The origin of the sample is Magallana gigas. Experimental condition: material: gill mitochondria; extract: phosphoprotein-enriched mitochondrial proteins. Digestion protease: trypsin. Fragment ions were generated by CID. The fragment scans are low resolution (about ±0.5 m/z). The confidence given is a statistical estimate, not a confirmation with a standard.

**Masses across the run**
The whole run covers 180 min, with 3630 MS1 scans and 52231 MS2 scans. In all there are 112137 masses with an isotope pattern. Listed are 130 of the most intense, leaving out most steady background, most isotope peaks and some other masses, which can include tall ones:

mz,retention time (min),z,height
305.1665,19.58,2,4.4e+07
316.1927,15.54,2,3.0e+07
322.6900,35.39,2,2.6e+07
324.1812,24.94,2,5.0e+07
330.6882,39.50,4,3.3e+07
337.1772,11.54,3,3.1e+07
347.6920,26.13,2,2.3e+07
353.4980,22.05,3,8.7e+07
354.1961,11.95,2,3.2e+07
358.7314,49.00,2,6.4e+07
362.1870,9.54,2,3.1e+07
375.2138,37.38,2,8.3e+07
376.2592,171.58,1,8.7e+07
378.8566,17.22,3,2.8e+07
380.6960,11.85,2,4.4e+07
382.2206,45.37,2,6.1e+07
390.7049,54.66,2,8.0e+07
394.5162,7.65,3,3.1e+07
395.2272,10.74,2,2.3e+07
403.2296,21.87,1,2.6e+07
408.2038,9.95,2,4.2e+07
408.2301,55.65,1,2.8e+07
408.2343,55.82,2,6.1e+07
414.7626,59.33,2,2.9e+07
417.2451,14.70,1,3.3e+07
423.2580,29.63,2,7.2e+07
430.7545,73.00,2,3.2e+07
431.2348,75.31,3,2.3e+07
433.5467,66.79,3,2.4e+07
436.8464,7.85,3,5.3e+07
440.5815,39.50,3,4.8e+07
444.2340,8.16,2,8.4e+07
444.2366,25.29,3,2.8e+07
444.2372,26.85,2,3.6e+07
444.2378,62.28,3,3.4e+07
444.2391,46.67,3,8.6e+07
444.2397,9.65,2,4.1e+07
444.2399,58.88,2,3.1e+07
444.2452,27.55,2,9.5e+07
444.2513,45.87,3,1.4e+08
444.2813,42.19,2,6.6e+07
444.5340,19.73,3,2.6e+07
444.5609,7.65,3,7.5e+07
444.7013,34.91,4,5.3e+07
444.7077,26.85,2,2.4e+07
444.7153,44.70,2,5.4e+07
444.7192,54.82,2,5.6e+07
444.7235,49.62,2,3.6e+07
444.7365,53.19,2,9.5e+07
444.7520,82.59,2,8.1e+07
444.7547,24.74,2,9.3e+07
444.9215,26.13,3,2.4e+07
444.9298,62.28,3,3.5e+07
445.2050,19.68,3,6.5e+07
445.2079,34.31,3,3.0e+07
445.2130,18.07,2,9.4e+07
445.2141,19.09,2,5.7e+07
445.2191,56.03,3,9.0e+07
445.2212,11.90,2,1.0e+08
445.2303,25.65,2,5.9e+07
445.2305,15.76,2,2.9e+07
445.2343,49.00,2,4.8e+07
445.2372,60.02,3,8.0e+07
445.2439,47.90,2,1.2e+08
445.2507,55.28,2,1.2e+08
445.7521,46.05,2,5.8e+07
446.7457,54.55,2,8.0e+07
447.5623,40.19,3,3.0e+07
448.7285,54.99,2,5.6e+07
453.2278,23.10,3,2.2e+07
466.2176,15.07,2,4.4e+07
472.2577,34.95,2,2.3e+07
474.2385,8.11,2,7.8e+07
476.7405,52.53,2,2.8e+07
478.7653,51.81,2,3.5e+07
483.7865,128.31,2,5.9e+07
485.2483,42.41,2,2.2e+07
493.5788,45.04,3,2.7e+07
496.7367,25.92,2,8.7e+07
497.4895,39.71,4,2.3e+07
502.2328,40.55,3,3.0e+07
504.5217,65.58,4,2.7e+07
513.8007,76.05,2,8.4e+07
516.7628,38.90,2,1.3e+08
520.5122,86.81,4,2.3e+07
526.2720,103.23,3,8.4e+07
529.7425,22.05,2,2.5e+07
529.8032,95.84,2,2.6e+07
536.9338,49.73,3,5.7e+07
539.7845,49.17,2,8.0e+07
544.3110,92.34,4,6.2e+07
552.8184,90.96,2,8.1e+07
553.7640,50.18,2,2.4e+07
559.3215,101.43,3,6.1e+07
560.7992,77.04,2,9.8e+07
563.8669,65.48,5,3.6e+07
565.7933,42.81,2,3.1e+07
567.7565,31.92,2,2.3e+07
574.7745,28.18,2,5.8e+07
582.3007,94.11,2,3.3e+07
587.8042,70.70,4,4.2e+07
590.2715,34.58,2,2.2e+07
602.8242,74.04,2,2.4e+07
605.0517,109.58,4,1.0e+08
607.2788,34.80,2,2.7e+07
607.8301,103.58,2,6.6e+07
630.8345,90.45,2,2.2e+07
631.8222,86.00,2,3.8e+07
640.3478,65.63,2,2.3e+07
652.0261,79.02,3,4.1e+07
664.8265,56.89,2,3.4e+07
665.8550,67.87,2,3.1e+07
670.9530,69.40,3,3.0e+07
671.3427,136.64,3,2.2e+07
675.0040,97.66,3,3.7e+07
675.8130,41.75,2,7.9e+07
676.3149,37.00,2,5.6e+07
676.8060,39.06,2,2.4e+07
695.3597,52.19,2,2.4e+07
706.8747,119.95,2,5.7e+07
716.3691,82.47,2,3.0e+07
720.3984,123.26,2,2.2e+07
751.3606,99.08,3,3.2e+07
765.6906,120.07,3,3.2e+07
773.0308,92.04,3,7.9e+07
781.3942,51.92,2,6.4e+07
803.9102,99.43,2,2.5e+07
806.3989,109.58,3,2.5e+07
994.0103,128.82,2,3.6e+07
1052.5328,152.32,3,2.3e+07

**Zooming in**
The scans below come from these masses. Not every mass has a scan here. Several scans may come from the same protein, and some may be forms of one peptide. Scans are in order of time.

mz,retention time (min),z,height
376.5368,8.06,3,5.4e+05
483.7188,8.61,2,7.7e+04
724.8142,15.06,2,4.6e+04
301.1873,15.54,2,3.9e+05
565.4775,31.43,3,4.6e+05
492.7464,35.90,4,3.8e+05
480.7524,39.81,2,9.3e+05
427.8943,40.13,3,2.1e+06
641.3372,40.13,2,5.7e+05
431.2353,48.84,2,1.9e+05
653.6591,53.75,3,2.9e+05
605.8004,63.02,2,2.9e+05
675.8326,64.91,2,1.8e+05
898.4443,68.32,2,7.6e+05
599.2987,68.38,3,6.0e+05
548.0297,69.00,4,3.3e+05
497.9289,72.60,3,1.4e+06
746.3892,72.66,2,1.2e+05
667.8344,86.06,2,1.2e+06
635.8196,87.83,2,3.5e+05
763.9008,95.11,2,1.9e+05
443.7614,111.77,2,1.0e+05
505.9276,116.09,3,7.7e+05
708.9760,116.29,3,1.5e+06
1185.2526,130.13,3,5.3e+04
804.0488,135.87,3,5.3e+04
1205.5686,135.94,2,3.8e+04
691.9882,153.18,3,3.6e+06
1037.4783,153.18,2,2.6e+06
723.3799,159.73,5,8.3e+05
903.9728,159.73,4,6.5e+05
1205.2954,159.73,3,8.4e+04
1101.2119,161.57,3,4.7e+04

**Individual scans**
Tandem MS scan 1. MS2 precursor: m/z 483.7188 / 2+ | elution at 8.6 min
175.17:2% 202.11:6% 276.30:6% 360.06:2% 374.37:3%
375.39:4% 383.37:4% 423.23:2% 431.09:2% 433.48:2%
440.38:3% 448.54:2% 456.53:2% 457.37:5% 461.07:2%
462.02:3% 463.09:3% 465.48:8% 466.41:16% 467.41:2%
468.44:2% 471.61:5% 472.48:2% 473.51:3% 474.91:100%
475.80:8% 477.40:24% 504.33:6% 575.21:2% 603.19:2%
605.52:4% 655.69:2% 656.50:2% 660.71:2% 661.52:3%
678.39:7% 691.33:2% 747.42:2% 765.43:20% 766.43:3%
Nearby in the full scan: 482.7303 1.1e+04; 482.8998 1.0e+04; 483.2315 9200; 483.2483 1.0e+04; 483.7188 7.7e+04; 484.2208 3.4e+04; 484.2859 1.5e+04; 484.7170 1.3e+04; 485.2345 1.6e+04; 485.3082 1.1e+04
Best candidate: NSSDTWTR, 0.98
Source protein: MAM and LDL-receptor class A domain-containing protein 1 (A0A8W8NNU4, Magallana gigas)
What each peak is:
* 175.17 = y1
* 202.11 = b2
* 276.30 = y2
* 474.91 = precursor-18(2+)
* 477.40 = a5
* 678.39 = y5
* 691.33 = b6
* 747.42 = y6-18
* 765.43 = y6
* 766.43 = y6 13C

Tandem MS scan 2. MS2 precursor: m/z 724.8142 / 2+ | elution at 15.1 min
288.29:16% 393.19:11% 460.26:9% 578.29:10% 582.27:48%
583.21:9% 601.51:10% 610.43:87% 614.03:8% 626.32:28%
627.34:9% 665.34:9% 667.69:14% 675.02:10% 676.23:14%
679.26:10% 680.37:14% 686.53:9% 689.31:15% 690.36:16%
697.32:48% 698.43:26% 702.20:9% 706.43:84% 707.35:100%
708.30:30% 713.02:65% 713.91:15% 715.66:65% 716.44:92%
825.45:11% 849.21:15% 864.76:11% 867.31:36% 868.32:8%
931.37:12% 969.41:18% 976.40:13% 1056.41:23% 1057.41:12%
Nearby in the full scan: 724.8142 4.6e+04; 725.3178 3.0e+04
Best candidate: NDYSGSKN[Deamidated]GYQSK, 0.98
Source protein: Uncharacterized protein (CGI_10008680, K1PKH9, Magallana gigas)
What each peak is:
* 393.19 = b3
* 582.27 = y5
* 583.21 = y5 13C
* 610.43 = y11(2+)
* 667.69 = y12(2+)
* 679.26 = y6-18
* 697.32 = y6
* 698.43 = y6 13C
* 715.66 = precursor-18(2+)
* 825.45 = y7
* 849.21 = b8-18
* 867.31 = b8
* 868.32 = b8 13C
* 969.41 = y9
* 1056.41 = y10
* 1057.41 = y10 13C

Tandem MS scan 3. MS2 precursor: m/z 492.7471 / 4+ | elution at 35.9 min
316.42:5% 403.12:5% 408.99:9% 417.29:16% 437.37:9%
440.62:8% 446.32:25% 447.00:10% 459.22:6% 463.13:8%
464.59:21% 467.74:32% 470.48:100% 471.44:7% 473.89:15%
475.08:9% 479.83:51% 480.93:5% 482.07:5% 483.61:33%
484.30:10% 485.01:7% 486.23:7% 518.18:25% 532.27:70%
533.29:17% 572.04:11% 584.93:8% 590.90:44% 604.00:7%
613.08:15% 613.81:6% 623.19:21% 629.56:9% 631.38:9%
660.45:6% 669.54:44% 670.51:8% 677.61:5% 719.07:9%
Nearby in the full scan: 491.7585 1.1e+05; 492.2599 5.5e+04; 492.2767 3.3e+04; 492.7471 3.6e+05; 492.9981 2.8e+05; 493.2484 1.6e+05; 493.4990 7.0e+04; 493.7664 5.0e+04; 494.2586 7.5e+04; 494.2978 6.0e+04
Best candidate: no reliable match

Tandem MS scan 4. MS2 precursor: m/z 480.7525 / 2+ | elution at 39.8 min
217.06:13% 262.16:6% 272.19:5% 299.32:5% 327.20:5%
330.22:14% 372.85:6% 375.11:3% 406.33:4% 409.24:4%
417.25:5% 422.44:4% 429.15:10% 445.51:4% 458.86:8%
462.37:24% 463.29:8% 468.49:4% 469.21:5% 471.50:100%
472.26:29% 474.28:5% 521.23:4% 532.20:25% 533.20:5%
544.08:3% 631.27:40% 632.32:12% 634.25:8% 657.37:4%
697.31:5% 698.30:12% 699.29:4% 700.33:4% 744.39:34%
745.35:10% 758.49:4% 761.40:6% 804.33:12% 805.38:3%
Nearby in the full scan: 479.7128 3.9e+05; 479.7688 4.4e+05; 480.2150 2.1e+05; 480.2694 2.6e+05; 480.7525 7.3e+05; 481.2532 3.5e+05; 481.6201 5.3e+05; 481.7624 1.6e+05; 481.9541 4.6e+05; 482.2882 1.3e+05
Best candidate: TDIVDGVNK, 0.99
Source protein: non-specific serine/threonine protein kinase (CGI_10026549, K1RBU9, Magallana gigas)
What each peak is:
* 217.06 = b2
* 330.22 = b3
* 372.85 = y7(2+)
* 417.25 = y4
* 429.15 = b4
* 471.50 = precursor-18(2+)
* 532.20 = y5
* 533.20 = y5 13C
* 544.08 = b5
* 631.27 = y6
* 632.32 = y6 13C
* 700.33 = b7
* 744.39 = y7
* 745.35 = y7 13C

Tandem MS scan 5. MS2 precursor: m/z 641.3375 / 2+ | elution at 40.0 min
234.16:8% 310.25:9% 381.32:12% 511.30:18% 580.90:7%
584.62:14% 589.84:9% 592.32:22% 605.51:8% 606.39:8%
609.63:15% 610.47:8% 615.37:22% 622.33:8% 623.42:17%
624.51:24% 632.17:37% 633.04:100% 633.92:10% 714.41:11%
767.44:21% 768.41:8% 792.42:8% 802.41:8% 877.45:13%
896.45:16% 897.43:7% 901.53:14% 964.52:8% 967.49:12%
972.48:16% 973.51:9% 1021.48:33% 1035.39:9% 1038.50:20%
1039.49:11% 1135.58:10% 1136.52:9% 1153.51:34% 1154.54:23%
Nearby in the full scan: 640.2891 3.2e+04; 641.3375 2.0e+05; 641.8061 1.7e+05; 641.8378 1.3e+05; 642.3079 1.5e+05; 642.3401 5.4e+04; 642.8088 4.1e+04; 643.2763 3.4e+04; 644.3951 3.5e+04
Best candidate: KDAAESSLVAYK, 0.99
Source protein: 14-3-3 protein epsilon (CGI_10024268, K1R5F2, Magallana gigas)
What each peak is:
* 310.25 = y2
* 381.32 = y3
* 632.17 = precursor-18(2+)
* 767.44 = y7
* 768.41 = y7 13C
* 802.41 = b8
* 896.45 = y8
* 897.43 = y8 13C
* 901.53 = b9
* 967.49 = y9
* 972.48 = b10
* 973.51 = b10 13C
* 1021.48 = y10-17
* 1038.50 = y10
* 1039.49 = y10 13C
* 1135.58 = b11
* 1153.51 = y11
* 1154.54 = y11 13C

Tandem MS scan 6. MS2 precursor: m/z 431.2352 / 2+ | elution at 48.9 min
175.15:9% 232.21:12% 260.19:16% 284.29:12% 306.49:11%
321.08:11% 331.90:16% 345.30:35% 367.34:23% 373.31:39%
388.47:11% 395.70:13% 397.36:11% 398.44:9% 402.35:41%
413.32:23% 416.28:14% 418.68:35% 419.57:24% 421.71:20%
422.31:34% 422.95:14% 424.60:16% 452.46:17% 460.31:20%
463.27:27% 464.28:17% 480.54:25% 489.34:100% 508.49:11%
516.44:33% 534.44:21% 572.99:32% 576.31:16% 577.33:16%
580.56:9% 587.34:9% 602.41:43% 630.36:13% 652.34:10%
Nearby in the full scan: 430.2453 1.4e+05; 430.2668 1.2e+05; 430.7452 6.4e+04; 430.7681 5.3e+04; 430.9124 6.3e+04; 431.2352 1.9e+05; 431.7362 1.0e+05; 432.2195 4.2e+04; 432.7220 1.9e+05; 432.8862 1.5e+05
Best candidate: AGMISGIGR, 0.99
Source protein: methylcrotonoyl-CoA carboxylase (CGI_10020786, K1QJ46, Magallana gigas)
What each peak is:
* 175.15 = y1
* 232.21 = y2 or a3
* 260.19 = b3
* 345.30 = y3
* 367.34 = y7(2+)
* 373.31 = b4
* 402.35 = y4
* 422.31 = precursor-18(2+)
* 460.31 = b5
* 489.34 = y5
* 602.41 = y6
* 630.36 = b7

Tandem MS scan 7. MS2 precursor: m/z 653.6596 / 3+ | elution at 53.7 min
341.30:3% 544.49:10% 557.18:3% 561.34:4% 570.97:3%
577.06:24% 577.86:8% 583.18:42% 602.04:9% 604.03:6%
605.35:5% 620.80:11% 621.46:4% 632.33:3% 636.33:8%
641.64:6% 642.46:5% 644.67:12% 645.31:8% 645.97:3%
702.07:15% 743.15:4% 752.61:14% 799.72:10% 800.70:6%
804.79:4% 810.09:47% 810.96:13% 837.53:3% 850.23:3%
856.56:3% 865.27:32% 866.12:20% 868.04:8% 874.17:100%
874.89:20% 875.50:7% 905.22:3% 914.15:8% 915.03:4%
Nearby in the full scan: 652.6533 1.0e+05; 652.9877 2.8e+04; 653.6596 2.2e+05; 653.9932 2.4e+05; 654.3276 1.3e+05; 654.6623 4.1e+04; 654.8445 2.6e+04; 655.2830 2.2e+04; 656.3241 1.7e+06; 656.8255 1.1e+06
Best candidate: VIQDTSIDPVESERNEK, 0.90
Source protein: methylcrotonoyl-CoA carboxylase (CGI_10020786, K1QJ46, Magallana gigas)
What each peak is:
* 341.30 = b3
* 544.49 = y9(2+)
* 557.18 = b5
* 583.18 = y15(3+)
* 602.04 = y10(2+)
* 620.80 = y16(3+)
* 702.07 = y12(2+)
* 752.61 = y13(2+)
* 810.09 = y14(2+)
* 874.17 = y15(2+)

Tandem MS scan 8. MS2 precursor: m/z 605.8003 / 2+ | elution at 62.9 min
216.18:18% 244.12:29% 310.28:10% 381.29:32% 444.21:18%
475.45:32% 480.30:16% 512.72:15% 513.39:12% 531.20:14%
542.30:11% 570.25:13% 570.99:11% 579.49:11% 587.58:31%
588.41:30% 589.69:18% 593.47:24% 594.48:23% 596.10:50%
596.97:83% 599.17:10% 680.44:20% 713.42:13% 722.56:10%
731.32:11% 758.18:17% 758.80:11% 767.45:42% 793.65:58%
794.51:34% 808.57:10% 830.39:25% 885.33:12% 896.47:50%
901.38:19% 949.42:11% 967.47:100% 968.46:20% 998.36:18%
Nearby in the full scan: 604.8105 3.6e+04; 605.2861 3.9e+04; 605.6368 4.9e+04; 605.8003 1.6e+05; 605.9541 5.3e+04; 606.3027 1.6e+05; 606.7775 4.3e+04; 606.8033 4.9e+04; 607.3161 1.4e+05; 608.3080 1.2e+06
Compared with scan 5, this peptide measures about 71.07 Da lighter. Recurring here: that scan's y2, y3, y7, y8 and y9. Moved by the same mass: scan 5's b8 to 731.32 (b7 here), b9 to 830.39 (b8 here), b10 to 901.38 (b9 here).
Best candidate: [Carbamidomethyl]-DAAESSLVAYK, 0.65; alternatively D[Carbamidomethyl]AAESSLVAYK, 0.05
The fragments leave the site open.
Source protein: 14-3-3 protein epsilon (CGI_10024268, K1R5F2, Magallana gigas), if the peptide is right
What each peak is, assuming the first:
* 216.18 = a2
* 244.12 = b2
* 310.28 = y2
* 381.29 = y3
* 444.21 = b4
* 480.30 = y4
* 531.20 = b5
* 593.47 = y5
* 596.97 = precursor-18(2+)
* 680.44 = y6
* 713.42 = b7-18
* 731.32 = b7
* 767.45 = y7
* 830.39 = b8
* 896.47 = y8
* 901.38 = b9
* 967.47 = y9
* 968.46 = y9 13C

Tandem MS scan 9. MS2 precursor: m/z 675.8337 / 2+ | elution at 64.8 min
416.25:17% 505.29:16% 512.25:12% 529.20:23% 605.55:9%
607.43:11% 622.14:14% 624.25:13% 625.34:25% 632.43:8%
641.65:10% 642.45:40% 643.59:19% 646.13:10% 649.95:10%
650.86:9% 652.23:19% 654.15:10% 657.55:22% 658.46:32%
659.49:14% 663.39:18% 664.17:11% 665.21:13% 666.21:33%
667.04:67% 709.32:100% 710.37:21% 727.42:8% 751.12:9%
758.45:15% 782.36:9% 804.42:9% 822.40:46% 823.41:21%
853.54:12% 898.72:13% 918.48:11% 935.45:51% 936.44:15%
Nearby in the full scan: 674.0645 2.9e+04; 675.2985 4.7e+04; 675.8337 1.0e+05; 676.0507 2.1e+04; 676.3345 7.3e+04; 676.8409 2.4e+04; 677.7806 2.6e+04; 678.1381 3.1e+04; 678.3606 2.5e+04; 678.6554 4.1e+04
Best candidate: SDNVLLGM[Oxidation]N[Deamidated]GSVK, 0.90
Source protein: non-specific serine/threonine protein kinase (CGI_10026549, K1RBU9, Magallana gigas)
What each peak is:
* 416.25 = b4
* 505.29 = y5
* 512.25 = b5-17
* 529.20 = b5
* 624.25 = b6-18
* 625.34 = b6-17
* 632.43 = y12(2+)
* 642.45 = b6
* 643.59 = b6 13C
* 652.23 = y6
* 667.04 = precursor-18(2+)
* 709.32 = y7
* 710.37 = y7 13C
* 804.42 = y8-18
* 822.40 = y8
* 823.41 = y8 13C
* 918.48 = y9-17
* 935.45 = y9
* 936.44 = y9 13C

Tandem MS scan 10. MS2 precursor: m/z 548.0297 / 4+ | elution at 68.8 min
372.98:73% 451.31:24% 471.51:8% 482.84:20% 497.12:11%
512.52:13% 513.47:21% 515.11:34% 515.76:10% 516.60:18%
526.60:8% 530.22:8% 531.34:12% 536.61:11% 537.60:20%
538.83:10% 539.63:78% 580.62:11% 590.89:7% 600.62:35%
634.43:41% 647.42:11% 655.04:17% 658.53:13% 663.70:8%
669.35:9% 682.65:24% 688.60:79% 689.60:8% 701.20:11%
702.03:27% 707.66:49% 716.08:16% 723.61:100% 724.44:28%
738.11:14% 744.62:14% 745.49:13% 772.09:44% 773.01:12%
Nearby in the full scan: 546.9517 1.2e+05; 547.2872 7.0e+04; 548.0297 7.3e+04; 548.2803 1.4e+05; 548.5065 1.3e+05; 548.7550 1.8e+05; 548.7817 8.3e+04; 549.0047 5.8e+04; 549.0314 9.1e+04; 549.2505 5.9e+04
Best candidate: SNEEKLPAPHNVEPPVFER, 0.90
Source protein: non-specific serine/threonine protein kinase (CGI_10026549, K1RBU9, Magallana gigas)
What each peak is:
* 372.98 = y6(2+)
* 451.31 = y3
* 515.11 = b14(3+)
* 647.42 = y5
* 701.20 = b6
* 723.61 = b13(2+)
* 772.09 = b14(2+)

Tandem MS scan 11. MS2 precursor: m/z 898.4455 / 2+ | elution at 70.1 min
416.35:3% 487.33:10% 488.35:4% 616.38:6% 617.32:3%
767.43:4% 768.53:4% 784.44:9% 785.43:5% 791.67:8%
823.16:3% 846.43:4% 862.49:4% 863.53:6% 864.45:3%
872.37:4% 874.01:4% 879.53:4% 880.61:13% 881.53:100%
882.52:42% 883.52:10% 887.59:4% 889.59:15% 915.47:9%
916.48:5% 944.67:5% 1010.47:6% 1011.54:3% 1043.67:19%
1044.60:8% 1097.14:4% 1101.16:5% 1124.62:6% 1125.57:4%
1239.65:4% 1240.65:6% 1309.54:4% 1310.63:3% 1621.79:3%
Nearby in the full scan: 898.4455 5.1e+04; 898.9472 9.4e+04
Best candidate: ITIDNDNEPPAEAIQR, 0.99
Source protein: non-specific serine/threonine protein kinase (CGI_10026549, K1RBU9, Magallana gigas)
What each peak is:
* 416.35 = y3
* 487.33 = y4
* 488.35 = y4 13C
* 616.38 = y5
* 617.32 = y5 13C
* 767.43 = y7-17
* 784.44 = y7
* 785.43 = y7 13C
* 863.53 = y8-18
* 881.53 = y8
* 882.52 = y8 13C
* 889.59 = precursor-18(2+)
* 915.47 = b8
* 916.48 = b8 13C
* 1010.47 = y9
* 1011.54 = y9 13C
* 1124.62 = y10
* 1125.57 = y10 13C
* 1239.65 = y11
* 1309.54 = b12
* 1310.63 = b12 13C
* 1621.79 = b15

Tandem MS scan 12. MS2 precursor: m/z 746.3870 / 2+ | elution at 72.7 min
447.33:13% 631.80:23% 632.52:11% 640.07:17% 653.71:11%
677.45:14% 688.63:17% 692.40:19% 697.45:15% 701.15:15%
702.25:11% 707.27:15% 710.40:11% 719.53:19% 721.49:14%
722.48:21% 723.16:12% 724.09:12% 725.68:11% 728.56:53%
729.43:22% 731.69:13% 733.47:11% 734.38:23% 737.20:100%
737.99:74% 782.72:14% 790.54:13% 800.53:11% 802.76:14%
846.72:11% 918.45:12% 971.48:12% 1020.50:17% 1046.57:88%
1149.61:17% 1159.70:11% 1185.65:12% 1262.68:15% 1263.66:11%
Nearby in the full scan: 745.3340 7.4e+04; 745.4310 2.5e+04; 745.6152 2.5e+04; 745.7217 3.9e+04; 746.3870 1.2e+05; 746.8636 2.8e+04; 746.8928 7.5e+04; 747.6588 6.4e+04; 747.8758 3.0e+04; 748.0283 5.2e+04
Best candidate: TQIETELKEIC[Carbamidomethyl]K, 0.99
Source protein: 14-3-3 protein epsilon (CGI_10024268, K1R5F2, Magallana gigas)
What each peak is:
* 631.80 = y10(2+)
* 677.45 = y5
* 737.20 = precursor-18(2+)
* 790.54 = y6
* 1020.50 = y8
* 1149.61 = y9
* 1185.65 = b10
* 1262.68 = y10
* 1263.66 = y10 13C

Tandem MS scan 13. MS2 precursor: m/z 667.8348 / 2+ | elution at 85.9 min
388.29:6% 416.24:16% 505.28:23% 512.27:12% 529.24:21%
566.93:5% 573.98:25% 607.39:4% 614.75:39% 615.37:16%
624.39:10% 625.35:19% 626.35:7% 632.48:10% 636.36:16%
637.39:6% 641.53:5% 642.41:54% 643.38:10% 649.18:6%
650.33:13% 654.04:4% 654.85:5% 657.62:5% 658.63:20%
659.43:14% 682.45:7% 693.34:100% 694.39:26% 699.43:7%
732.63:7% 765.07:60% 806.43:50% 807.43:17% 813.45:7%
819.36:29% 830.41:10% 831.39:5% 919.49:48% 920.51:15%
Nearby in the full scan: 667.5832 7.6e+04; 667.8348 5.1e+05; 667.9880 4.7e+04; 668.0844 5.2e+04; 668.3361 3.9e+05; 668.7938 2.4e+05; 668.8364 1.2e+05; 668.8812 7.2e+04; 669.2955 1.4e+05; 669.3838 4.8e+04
Compared with scan 9, this peptide measures about 16.00 Da lighter. Recurring here: that scan's b4, b5, b6 and y5. Moved by the same mass: scan 9's y6 to 636.36, y7 to 693.34, y8 to 806.43, y9 to 919.49.
Best candidate: SDNVLLGMN[Deamidated]GSVK, 0.90
Source protein: non-specific serine/threonine protein kinase (CGI_10026549, K1RBU9, Magallana gigas)
What each peak is:
* 388.29 = a4
* 416.24 = b4
* 505.28 = y5
* 512.27 = b5-17
* 529.24 = b5
* 566.93 = y11(2+)
* 615.37 = y12-18(2+)
* 624.39 = b6-18 or y12(2+)
* 625.35 = b6-17
* 626.35 = b6-17 13C
* 636.36 = y6
* 637.39 = y6 13C
* 642.41 = b6
* 643.38 = b6 13C
* 682.45 = b7-17
* 693.34 = y7
* 694.39 = y7 13C
* 699.43 = b7
* 806.43 = y8
* 807.43 = y8 13C
* 813.45 = b8-17
* 830.41 = b8
* 831.39 = b8 13C
* 919.49 = y9
* 920.51 = y9 13C

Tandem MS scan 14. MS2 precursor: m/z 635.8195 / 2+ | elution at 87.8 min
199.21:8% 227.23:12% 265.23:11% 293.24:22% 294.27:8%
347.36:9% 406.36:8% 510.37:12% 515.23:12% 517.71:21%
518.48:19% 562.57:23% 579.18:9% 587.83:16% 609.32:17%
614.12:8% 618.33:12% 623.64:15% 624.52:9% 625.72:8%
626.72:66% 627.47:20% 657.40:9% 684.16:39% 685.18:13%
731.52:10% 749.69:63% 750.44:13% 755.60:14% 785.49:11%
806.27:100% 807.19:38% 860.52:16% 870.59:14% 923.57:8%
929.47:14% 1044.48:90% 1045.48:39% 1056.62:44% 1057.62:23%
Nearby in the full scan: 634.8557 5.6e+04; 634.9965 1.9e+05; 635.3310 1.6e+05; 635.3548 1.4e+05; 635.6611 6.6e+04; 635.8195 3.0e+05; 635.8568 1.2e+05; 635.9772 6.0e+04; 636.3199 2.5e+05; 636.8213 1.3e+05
Best candidate: IIDGSQFSEFK, 0.99
Source protein: methylcrotonoyl-CoA carboxylase (CGI_10020786, K1QJ46, Magallana gigas)
What each peak is:
* 199.21 = a2
* 227.23 = b2
* 406.36 = y3-17
* 510.37 = y4
* 614.12 = b6
* 626.72 = precursor-18(2+)
* 657.40 = y5
* 785.49 = y6
* 929.47 = y8
* 1044.48 = y9
* 1045.48 = y9 13C

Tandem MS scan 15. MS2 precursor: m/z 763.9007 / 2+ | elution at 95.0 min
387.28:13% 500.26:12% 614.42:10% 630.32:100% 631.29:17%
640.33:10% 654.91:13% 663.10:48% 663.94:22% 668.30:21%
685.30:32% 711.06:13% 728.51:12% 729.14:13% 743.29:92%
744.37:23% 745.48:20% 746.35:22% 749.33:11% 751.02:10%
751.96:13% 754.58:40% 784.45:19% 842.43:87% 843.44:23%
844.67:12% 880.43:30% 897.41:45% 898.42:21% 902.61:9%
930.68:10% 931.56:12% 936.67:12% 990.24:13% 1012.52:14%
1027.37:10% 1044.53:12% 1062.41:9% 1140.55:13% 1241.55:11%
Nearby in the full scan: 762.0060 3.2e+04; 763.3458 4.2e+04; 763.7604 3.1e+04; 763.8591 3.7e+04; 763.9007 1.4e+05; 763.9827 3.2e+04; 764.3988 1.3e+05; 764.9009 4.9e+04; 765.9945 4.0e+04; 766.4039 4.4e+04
Best candidate: VWNDGIVLPQETR, 0.90
Source protein: methylcrotonoyl-CoA carboxylase (CGI_10020786, K1QJ46, Magallana gigas)
What each peak is:
* 630.32 = y5
* 631.29 = y5 13C
* 668.30 = b6-17
* 685.30 = b6
* 743.29 = y6
* 744.37 = y6 13C
* 754.58 = precursor-18(2+)
* 784.45 = b7
* 842.43 = y7
* 843.44 = y7 13C
* 880.43 = b8-17
* 897.41 = b8
* 898.42 = b8 13C
* 1012.52 = y9
* 1241.55 = y11

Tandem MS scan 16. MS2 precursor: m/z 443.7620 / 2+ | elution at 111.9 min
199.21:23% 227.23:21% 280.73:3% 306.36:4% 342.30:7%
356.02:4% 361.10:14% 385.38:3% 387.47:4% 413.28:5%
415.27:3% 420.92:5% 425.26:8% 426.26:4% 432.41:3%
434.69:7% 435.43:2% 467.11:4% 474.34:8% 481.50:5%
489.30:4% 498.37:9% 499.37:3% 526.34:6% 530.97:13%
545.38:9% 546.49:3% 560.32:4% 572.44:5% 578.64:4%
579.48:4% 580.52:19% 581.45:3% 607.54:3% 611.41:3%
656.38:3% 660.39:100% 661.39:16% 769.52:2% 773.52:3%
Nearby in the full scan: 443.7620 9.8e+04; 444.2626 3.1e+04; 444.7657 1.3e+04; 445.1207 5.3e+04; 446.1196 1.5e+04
Best candidate: LLDALWR, 0.98
Source protein: C-terminal of Roc (COR) domain-containing protein (A0A8W8NS88, Magallana gigas)
What each peak is:
* 199.21 = a2
* 227.23 = b2
* 342.30 = b3
* 361.10 = y2
* 413.28 = b4
* 474.34 = y3
* 498.37 = a5
* 526.34 = b5
* 545.38 = y4
* 546.49 = y4 13C
* 660.39 = y5
* 661.39 = y5 13C
* 773.52 = y6

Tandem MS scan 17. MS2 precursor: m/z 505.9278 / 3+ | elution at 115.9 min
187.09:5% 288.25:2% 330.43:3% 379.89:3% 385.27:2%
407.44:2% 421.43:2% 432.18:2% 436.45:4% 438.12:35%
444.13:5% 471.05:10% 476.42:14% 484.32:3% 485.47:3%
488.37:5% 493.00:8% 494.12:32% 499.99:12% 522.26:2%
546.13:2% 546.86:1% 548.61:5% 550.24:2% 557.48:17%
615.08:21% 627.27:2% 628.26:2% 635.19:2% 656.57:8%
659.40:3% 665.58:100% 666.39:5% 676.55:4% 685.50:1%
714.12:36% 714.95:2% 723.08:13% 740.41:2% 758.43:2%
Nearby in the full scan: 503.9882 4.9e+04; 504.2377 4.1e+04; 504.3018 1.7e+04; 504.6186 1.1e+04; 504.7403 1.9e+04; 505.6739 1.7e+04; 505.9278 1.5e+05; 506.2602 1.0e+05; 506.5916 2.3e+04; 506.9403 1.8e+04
Best candidate: ADTDELLVHDFLK, 0.99
Source protein: non-specific serine/threonine protein kinase (CGI_10026549, K1RBU9, Magallana gigas)
What each peak is:
* 187.09 = b2
* 385.27 = b4-18
* 436.45 = y7(2+)
* 438.12 = y11-18(3+)
* 476.42 = y12-18(3+)
* 493.00 = y8(2+)
* 499.99 = precursor-18(3+)
* 557.48 = y9(2+)
* 615.08 = y10(2+)
* 659.40 = y5
* 665.58 = y11(2+)
* 714.12 = y12-18(2+)
* 723.08 = y12(2+)

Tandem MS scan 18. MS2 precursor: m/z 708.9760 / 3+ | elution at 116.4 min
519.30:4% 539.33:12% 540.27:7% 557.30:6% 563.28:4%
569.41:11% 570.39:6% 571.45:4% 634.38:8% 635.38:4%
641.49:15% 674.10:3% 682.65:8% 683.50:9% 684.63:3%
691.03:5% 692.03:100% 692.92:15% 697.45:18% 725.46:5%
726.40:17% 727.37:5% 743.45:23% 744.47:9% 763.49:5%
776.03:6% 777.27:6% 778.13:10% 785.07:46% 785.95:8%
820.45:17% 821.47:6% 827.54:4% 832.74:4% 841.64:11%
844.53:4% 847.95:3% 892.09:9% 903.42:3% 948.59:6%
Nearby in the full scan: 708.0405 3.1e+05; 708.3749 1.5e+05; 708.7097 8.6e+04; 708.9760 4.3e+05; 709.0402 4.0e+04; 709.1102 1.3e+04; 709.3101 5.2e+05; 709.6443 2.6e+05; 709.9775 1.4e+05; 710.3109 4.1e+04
Best candidate: DNLTLWTSDMQGEDSEQR, 0.99
Source protein: 14-3-3 protein epsilon (CGI_10024268, K1R5F2, Magallana gigas)
What each peak is:
* 519.30 = y4
* 539.33 = b5-18
* 557.30 = b5
* 634.38 = y5
* 635.38 = y5 13C
* 641.49 = y11(2+)
* 692.03 = y12(2+)
* 725.46 = b6-18
* 726.40 = b6-17
* 727.37 = b6-17 13C
* 743.45 = b6
* 744.47 = b6 13C
* 763.49 = y6
* 785.07 = y13(2+)
* 820.45 = y7
* 821.47 = y7 13C
* 841.64 = y14(2+)
* 844.53 = b7
* 892.09 = y15(2+)

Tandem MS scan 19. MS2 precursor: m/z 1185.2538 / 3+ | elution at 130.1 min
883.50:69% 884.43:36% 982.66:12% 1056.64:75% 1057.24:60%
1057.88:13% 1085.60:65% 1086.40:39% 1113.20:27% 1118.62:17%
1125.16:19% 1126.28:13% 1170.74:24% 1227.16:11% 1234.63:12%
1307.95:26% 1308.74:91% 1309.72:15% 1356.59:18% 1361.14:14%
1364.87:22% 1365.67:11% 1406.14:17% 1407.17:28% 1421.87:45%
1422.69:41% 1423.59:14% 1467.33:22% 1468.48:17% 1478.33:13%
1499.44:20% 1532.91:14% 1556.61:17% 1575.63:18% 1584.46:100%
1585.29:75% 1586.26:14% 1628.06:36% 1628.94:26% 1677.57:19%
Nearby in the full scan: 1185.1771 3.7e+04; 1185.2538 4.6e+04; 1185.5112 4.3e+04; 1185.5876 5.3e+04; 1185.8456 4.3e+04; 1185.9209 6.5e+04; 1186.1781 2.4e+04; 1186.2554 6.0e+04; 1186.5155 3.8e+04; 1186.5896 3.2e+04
Best candidate: VTVSPDLNIFQDTSDDESTATTYAVPELKPTAK, 0.90
Source protein: Uncharacterized protein (A0A8W8MG40, Magallana gigas)
What each peak is:
* 883.50 = y8
* 884.43 = y8 13C
* 982.66 = b18(2+) or y9
* 1056.64 = y29(3+)
* 1085.60 = y30(3+)
* 1113.20 = y21(2+)
* 1118.62 = y31(3+) or b21(2+)
* 1170.74 = y22(2+)
* 1234.63 = y23(2+)
* 1307.95 = y24(2+)
* 1364.87 = y25(2+)
* 1421.87 = y26(2+)
* 1478.33 = y27(2+)
* 1584.46 = y29(2+)
* 1628.06 = y30(2+)
* 1677.57 = y31(2+) or y16

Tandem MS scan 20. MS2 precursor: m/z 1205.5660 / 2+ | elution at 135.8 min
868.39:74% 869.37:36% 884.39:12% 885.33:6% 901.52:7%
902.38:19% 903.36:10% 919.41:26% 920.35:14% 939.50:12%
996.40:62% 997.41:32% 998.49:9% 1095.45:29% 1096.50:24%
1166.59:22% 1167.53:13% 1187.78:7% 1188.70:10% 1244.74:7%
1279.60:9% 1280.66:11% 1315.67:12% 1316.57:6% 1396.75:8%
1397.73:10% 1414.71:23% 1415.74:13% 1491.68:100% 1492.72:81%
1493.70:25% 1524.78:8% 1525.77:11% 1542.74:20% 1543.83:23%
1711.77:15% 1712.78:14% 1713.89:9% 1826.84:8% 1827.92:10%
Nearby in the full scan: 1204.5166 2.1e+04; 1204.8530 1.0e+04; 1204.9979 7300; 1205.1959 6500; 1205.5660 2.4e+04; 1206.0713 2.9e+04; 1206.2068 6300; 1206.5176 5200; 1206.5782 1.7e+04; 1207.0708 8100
Best candidate: AGDLNLDGYPDLAVGAPYDNFGR, 0.90
Source protein: Uncharacterized protein (A0A8W8MG40, Magallana gigas)
What each peak is:
* 868.39 = y7
* 869.37 = y7 13C
* 901.52 = b9-18
* 902.38 = b9-17
* 903.36 = b9-17 13C
* 919.41 = b9
* 920.35 = b9 13C
* 939.50 = y8
* 996.40 = y9
* 997.41 = y9 13C
* 1095.45 = y10
* 1096.50 = y10 13C
* 1166.59 = y11
* 1167.53 = y11 13C
* 1244.74 = b12
* 1279.60 = y12
* 1315.67 = b13
* 1316.57 = b13 13C
* 1396.75 = b14-18
* 1397.73 = b14-17
* 1414.71 = b14
* 1415.74 = b14 13C
* 1491.68 = y14
* 1492.72 = y14 13C
* 1524.78 = b16-18
* 1525.77 = b16-17
* 1542.74 = b16
* 1543.83 = b16 13C
* 1711.77 = y16
* 1712.78 = y16 13C
* 1826.84 = y17
* 1827.92 = y17 13C

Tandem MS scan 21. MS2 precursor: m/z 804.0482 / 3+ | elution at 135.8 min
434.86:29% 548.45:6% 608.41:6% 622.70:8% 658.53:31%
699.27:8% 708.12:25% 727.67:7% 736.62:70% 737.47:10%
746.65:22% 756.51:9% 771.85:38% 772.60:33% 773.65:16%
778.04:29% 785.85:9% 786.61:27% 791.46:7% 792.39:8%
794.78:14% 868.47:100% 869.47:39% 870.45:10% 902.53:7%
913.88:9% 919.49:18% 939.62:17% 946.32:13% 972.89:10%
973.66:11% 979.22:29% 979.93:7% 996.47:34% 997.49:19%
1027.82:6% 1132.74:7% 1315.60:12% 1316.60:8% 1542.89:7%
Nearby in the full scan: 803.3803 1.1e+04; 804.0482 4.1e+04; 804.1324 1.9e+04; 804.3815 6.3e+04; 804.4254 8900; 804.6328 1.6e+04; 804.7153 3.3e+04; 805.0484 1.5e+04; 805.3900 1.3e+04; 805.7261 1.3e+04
The same neutral mass as scan 20, in a different charge state and at about the same time. The peaks in common include that scan's b9, b13, b16, y7, y8 and y9.
Best candidate: AGDLNLDGYPDLAVGAPYDNFGR, 0.90
Source protein: Uncharacterized protein (A0A8W8MG40, Magallana gigas)
What each peak is:
* 434.86 = y7(2+)
* 548.45 = y10(2+)
* 608.41 = y5
* 622.70 = b12(2+)
* 658.53 = b13(2+)
* 699.27 = b7 or b14-18(2+)
* 708.12 = b14(2+)
* 727.67 = b15-18(2+)
* 736.62 = b15(2+)
* 746.65 = y14(2+)
* 756.51 = b8
* 771.85 = b16(2+)
* 868.47 = y7
* 869.47 = y7 13C
* 913.88 = y17(2+)
* 919.49 = b9
* 939.62 = y8
* 996.47 = y9
* 997.49 = y9 13C
* 1027.82 = y19(2+)
* 1132.74 = y21-18(2+)
* 1315.60 = b13
* 1316.60 = b13 13C
* 1542.89 = b16

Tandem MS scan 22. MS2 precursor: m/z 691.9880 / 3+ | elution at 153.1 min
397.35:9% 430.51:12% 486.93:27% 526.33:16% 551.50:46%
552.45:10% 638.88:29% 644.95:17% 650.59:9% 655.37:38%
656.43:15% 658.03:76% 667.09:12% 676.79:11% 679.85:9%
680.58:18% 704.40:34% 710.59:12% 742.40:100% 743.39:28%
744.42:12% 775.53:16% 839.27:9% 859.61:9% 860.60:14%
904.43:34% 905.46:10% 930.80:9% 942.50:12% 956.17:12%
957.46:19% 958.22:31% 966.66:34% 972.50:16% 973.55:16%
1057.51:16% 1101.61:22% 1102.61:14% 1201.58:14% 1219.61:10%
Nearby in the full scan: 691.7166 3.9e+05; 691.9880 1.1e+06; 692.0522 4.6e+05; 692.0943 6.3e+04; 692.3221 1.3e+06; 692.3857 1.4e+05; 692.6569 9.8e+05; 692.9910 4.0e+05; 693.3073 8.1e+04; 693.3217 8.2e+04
Best candidate: AAFDDAIAELDSLSEESYK, 0.99
Source protein: 14-3-3 protein epsilon (CGI_10024268, K1R5F2, Magallana gigas)
What each peak is:
* 397.35 = y3
* 526.33 = y4
* 650.59 = y11(2+)
* 655.37 = y5
* 656.43 = y5 13C
* 658.03 = b13-18(2+)
* 667.09 = b13(2+)
* 704.40 = b7
* 710.59 = b14(2+)
* 742.40 = y6
* 743.39 = y6 13C
* 775.53 = b8
* 904.43 = b9
* 905.46 = b9 13C
* 942.50 = y8
* 957.46 = y17-18(2+)
* 966.66 = y17(2+)
* 1057.51 = y9
* 1201.58 = b12-18
* 1219.61 = b12

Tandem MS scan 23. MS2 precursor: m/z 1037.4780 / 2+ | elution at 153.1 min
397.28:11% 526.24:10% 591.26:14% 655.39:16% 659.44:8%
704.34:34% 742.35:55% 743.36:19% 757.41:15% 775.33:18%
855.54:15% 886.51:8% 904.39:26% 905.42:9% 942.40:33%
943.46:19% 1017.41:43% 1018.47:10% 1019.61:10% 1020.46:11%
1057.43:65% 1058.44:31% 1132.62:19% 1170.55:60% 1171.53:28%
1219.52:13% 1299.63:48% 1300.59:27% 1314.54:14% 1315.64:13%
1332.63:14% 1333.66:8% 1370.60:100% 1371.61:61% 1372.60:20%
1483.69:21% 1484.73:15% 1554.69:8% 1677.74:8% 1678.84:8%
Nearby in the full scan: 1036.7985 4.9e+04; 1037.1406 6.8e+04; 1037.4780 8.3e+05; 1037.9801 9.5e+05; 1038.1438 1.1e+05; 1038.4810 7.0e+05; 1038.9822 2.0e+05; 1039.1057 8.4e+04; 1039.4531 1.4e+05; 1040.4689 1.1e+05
The same neutral mass as scan 22, in a different charge state and at about the same time. Shared peaks include scan 22's b9, b12, y3, y4, y5, y6, y8 and y9.
Best candidate: AAFDDAIAELDSLSEESYK, 0.99
Source protein: 14-3-3 protein epsilon (CGI_10024268, K1R5F2, Magallana gigas)
What each peak is:
* 397.28 = y3
* 526.24 = y4
* 591.26 = b6
* 655.39 = y5
* 704.34 = b7
* 742.35 = y6
* 743.36 = y6 13C
* 757.41 = b8-18
* 775.33 = b8
* 855.54 = y7
* 886.51 = b9-18
* 904.39 = b9
* 905.42 = b9 13C
* 942.40 = y8
* 943.46 = y8 13C
* 1017.41 = b10
* 1018.47 = b10 13C
* 1057.43 = y9
* 1058.44 = y9 13C
* 1132.62 = b11
* 1170.55 = y10
* 1171.53 = y10 13C
* 1219.52 = b12
* 1299.63 = y11
* 1300.59 = y11 13C
* 1314.54 = b13-18
* 1315.64 = b13-18 13C
* 1332.63 = b13
* 1333.66 = b13 13C
* 1370.60 = y12
* 1371.61 = y12 13C
* 1483.69 = y13
* 1484.73 = y13 13C
* 1554.69 = y14
* 1677.74 = b16
* 1678.84 = b16 13C

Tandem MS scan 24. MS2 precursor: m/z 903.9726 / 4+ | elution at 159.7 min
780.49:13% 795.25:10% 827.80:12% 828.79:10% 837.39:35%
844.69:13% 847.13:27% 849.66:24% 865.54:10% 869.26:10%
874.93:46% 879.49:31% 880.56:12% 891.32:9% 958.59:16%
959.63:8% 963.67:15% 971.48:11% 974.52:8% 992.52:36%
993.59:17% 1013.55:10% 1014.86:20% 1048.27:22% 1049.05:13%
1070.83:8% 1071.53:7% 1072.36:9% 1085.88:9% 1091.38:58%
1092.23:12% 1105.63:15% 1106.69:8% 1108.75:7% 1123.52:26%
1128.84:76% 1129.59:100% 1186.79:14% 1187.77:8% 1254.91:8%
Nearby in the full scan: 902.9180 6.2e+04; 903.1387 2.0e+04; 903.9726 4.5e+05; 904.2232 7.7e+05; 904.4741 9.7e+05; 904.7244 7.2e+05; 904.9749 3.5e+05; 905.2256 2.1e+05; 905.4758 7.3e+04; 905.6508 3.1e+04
Best candidate: TQIETELKEIC[Carbamidomethyl]KDVLDILDNHLIVSATTGESK, 0.99
Source protein: 14-3-3 protein epsilon (CGI_10024268, K1R5F2, Magallana gigas)
What each peak is:
* 780.49 = y8
* 844.69 = b14(2+)
* 849.66 = y16(2+)
* 874.93 = b22(3+)
* 879.49 = y9
* 880.56 = y9 13C
* 958.59 = b16(2+)
* 963.67 = y18(2+)
* 971.48 = y26(3+)
* 992.52 = y10
* 993.59 = y10 13C
* 1070.83 = y20(2+)
* 1071.53 = b18(2+)
* 1091.38 = y29(3+)
* 1105.63 = y11
* 1106.69 = y11 13C
* 1128.84 = y30(3+) or b19(2+)
* 1254.91 = b21(2+)

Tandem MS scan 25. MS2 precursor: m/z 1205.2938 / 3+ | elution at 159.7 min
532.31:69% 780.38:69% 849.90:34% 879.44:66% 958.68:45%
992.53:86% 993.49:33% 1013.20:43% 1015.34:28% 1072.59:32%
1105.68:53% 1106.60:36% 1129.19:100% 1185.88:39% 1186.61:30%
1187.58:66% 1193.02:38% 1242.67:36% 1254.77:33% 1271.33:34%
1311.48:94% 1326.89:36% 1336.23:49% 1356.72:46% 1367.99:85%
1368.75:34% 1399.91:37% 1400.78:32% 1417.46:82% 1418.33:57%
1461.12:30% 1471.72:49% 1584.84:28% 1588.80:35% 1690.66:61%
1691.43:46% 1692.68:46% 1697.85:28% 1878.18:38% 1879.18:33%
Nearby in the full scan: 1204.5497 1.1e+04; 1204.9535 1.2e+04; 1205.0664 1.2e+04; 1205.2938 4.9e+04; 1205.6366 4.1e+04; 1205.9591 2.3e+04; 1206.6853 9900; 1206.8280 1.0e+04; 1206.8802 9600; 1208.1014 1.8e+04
Best candidate: TQIETELKEIC[Carbamidomethyl]KDVLDILDNHLIVSATTGESK at M+1, 0.85
Source protein: 14-3-3 protein epsilon (CGI_10024268, K1R5F2, Magallana gigas)
What each peak is:
* 780.38 = y8
* 849.90 = y16(2+)
* 879.44 = y9
* 958.68 = b16(2+)
* 992.53 = y10
* 993.49 = y10 13C
* 1013.20 = y19(2+)
* 1015.34 = b17(2+)
* 1072.59 = b9
* 1105.68 = y11
* 1106.60 = y11 13C
* 1129.19 = b19(2+)
* 1242.67 = y12
* 1254.77 = b21(2+)
* 1271.33 = y23(2+)
* 1311.48 = b22(2+)
* 1356.72 = y13
* 1367.99 = b23(2+)
* 1399.91 = y25(2+)
* 1417.46 = b24(2+)
* 1461.12 = b25(2+)
* 1471.72 = y14
* 1584.84 = y15
* 1588.80 = b13
* 1690.66 = b30(2+)
* 1697.85 = y16

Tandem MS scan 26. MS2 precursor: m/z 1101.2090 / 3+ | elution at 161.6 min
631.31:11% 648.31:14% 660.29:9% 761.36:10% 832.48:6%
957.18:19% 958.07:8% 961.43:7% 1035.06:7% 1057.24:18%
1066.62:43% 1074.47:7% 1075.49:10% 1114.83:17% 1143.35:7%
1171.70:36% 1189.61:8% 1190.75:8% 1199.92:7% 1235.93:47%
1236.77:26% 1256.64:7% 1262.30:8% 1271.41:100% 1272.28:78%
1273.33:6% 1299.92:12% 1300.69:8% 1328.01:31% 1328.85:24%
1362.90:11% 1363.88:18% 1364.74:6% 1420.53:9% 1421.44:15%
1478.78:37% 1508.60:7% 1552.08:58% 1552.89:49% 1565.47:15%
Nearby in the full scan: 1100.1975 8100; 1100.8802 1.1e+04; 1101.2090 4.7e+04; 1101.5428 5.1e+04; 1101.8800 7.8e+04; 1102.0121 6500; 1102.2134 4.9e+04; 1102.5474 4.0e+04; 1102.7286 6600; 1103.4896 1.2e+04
Best candidate: [Carbamidomethyl]-AAFDDAIAELDSLSEESYKDSTLIMQLLR, 0.30
Source protein: 14-3-3 protein epsilon (CGI_10024268, K1R5F2, Magallana gigas), if the peptide is right
What each peak is:
* 648.31 = b6
* 660.29 = y5
* 761.36 = b7
* 832.48 = b8
* 957.18 = y16(2+)
* 961.43 = b9
* 1035.06 = y27(3+)
* 1057.24 = y18(2+) or b19(2+)
* 1074.47 = b10
* 1114.83 = y19(2+) or b20(2+)
* 1189.61 = y10 or b11
* 1235.93 = y21(2+)
* 1262.30 = y22-18(2+)
* 1271.41 = y22(2+)
* 1328.01 = y23(2+)
* 1420.53 = y25(2+)
* 1552.08 = y27(2+)

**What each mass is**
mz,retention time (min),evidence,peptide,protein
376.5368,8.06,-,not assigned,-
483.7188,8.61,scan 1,NSSDTWTR,MAM and LDL-receptor class A domain-containing protein 1 (A0A8W8NNU4)
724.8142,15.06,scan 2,NDYSGSKN[Deamidated]GYQSK,Uncharacterized protein (K1PKH9)
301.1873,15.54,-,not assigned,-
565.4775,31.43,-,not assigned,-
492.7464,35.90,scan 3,not assigned,-
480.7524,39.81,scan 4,TDIVDGVNK,non-specific serine/threonine protein kinase (K1RBU9)
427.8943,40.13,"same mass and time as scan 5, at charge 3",KDAAESSLVAYK,14-3-3 protein epsilon (K1R5F2)
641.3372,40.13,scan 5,KDAAESSLVAYK,14-3-3 protein epsilon (K1R5F2)
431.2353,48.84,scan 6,AGMISGIGR,methylcrotonoyl-CoA carboxylase (K1QJ46)
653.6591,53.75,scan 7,VIQDTSIDPVESERNEK,methylcrotonoyl-CoA carboxylase (K1QJ46)
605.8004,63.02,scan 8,[Carbamidomethyl]-DAAESSLVAYK (uncertain),"14-3-3 protein epsilon (K1R5F2), if the peptide is right"
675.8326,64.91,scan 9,SDNVLLGM[Oxidation]N[Deamidated]GSVK,non-specific serine/threonine protein kinase (K1RBU9)
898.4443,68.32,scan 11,ITIDNDNEPPAEAIQR,non-specific serine/threonine protein kinase (K1RBU9)
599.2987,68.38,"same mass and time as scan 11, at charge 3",ITIDNDNEPPAEAIQR,non-specific serine/threonine protein kinase (K1RBU9)
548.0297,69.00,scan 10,SNEEKLPAPHNVEPPVFER,non-specific serine/threonine protein kinase (K1RBU9)
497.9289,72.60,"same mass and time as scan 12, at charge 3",TQIETELKEIC[Carbamidomethyl]K,14-3-3 protein epsilon (K1R5F2)
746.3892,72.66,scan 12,TQIETELKEIC[Carbamidomethyl]K,14-3-3 protein epsilon (K1R5F2)
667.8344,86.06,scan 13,SDNVLLGMN[Deamidated]GSVK,non-specific serine/threonine protein kinase (K1RBU9)
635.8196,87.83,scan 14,IIDGSQFSEFK,methylcrotonoyl-CoA carboxylase (K1QJ46)
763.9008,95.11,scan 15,VWNDGIVLPQETR,methylcrotonoyl-CoA carboxylase (K1QJ46)
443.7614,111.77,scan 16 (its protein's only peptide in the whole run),LLDALWR,C-terminal of Roc (COR) domain-containing protein (A0A8W8NS88) (rests on one peptide)
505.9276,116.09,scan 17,ADTDELLVHDFLK,non-specific serine/threonine protein kinase (K1RBU9)
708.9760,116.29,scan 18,DNLTLWTSDMQGEDSEQR,14-3-3 protein epsilon (K1R5F2)
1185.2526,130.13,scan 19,VTVSPDLNIFQDTSDDESTATTYAVPELKPTAK,Uncharacterized protein (A0A8W8MG40)
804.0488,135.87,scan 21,AGDLNLDGYPDLAVGAPYDNFGR,Uncharacterized protein (A0A8W8MG40)
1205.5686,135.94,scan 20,AGDLNLDGYPDLAVGAPYDNFGR,Uncharacterized protein (A0A8W8MG40)
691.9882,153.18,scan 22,AAFDDAIAELDSLSEESYK,14-3-3 protein epsilon (K1R5F2)
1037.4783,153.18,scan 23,AAFDDAIAELDSLSEESYK,14-3-3 protein epsilon (K1R5F2)
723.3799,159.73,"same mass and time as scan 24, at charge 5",TQIETELKEIC[Carbamidomethyl]KDVLDILDNHLIVSATTGESK,14-3-3 protein epsilon (K1R5F2)
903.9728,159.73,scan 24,TQIETELKEIC[Carbamidomethyl]KDVLDILDNHLIVSATTGESK,14-3-3 protein epsilon (K1R5F2)
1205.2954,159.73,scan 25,TQIETELKEIC[Carbamidomethyl]KDVLDILDNHLIVSATTGESK at M+1,14-3-3 protein epsilon (K1R5F2)
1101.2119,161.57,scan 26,[Carbamidomethyl]-AAFDDAIAELDSLSEESYKDSTLIMQLLR (only a guess),"14-3-3 protein epsilon (K1R5F2), if the peptide is right"

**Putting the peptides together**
- Scans 4, 9, 10, 11, 13 and 17: 5 peptides of non-specific serine/threonine protein kinase (CGI_10026549, K1RBU9, Magallana gigas). These scans cover residues 121-139, 148-172, 328-340 and 446-458 of its 479 residues.
- Scans 5, 12, 18, 22, 23, 24 and 25: 5 peptides of 14-3-3 protein epsilon (CGI_10024268, K1R5F2, Magallana gigas). These scans cover residues 87-118, 142-153, 197-215 and 226-243 of its 256 residues. Scans 8 and 26 may belong here too.
- Scans 6, 7, 14 and 15: 4 peptides of methylcrotonoyl-CoA carboxylase (CGI_10020786, K1QJ46, Magallana gigas). These scans cover residues 46-62, 132-140, 345-355 and 526-538 of its 612 residues.
- Scans 19, 20 and 21: 2 peptides of Uncharacterized protein (A0A8W8MG40, Magallana gigas). These scans cover residues 346-368 and 983-1015 of its 1073 residues.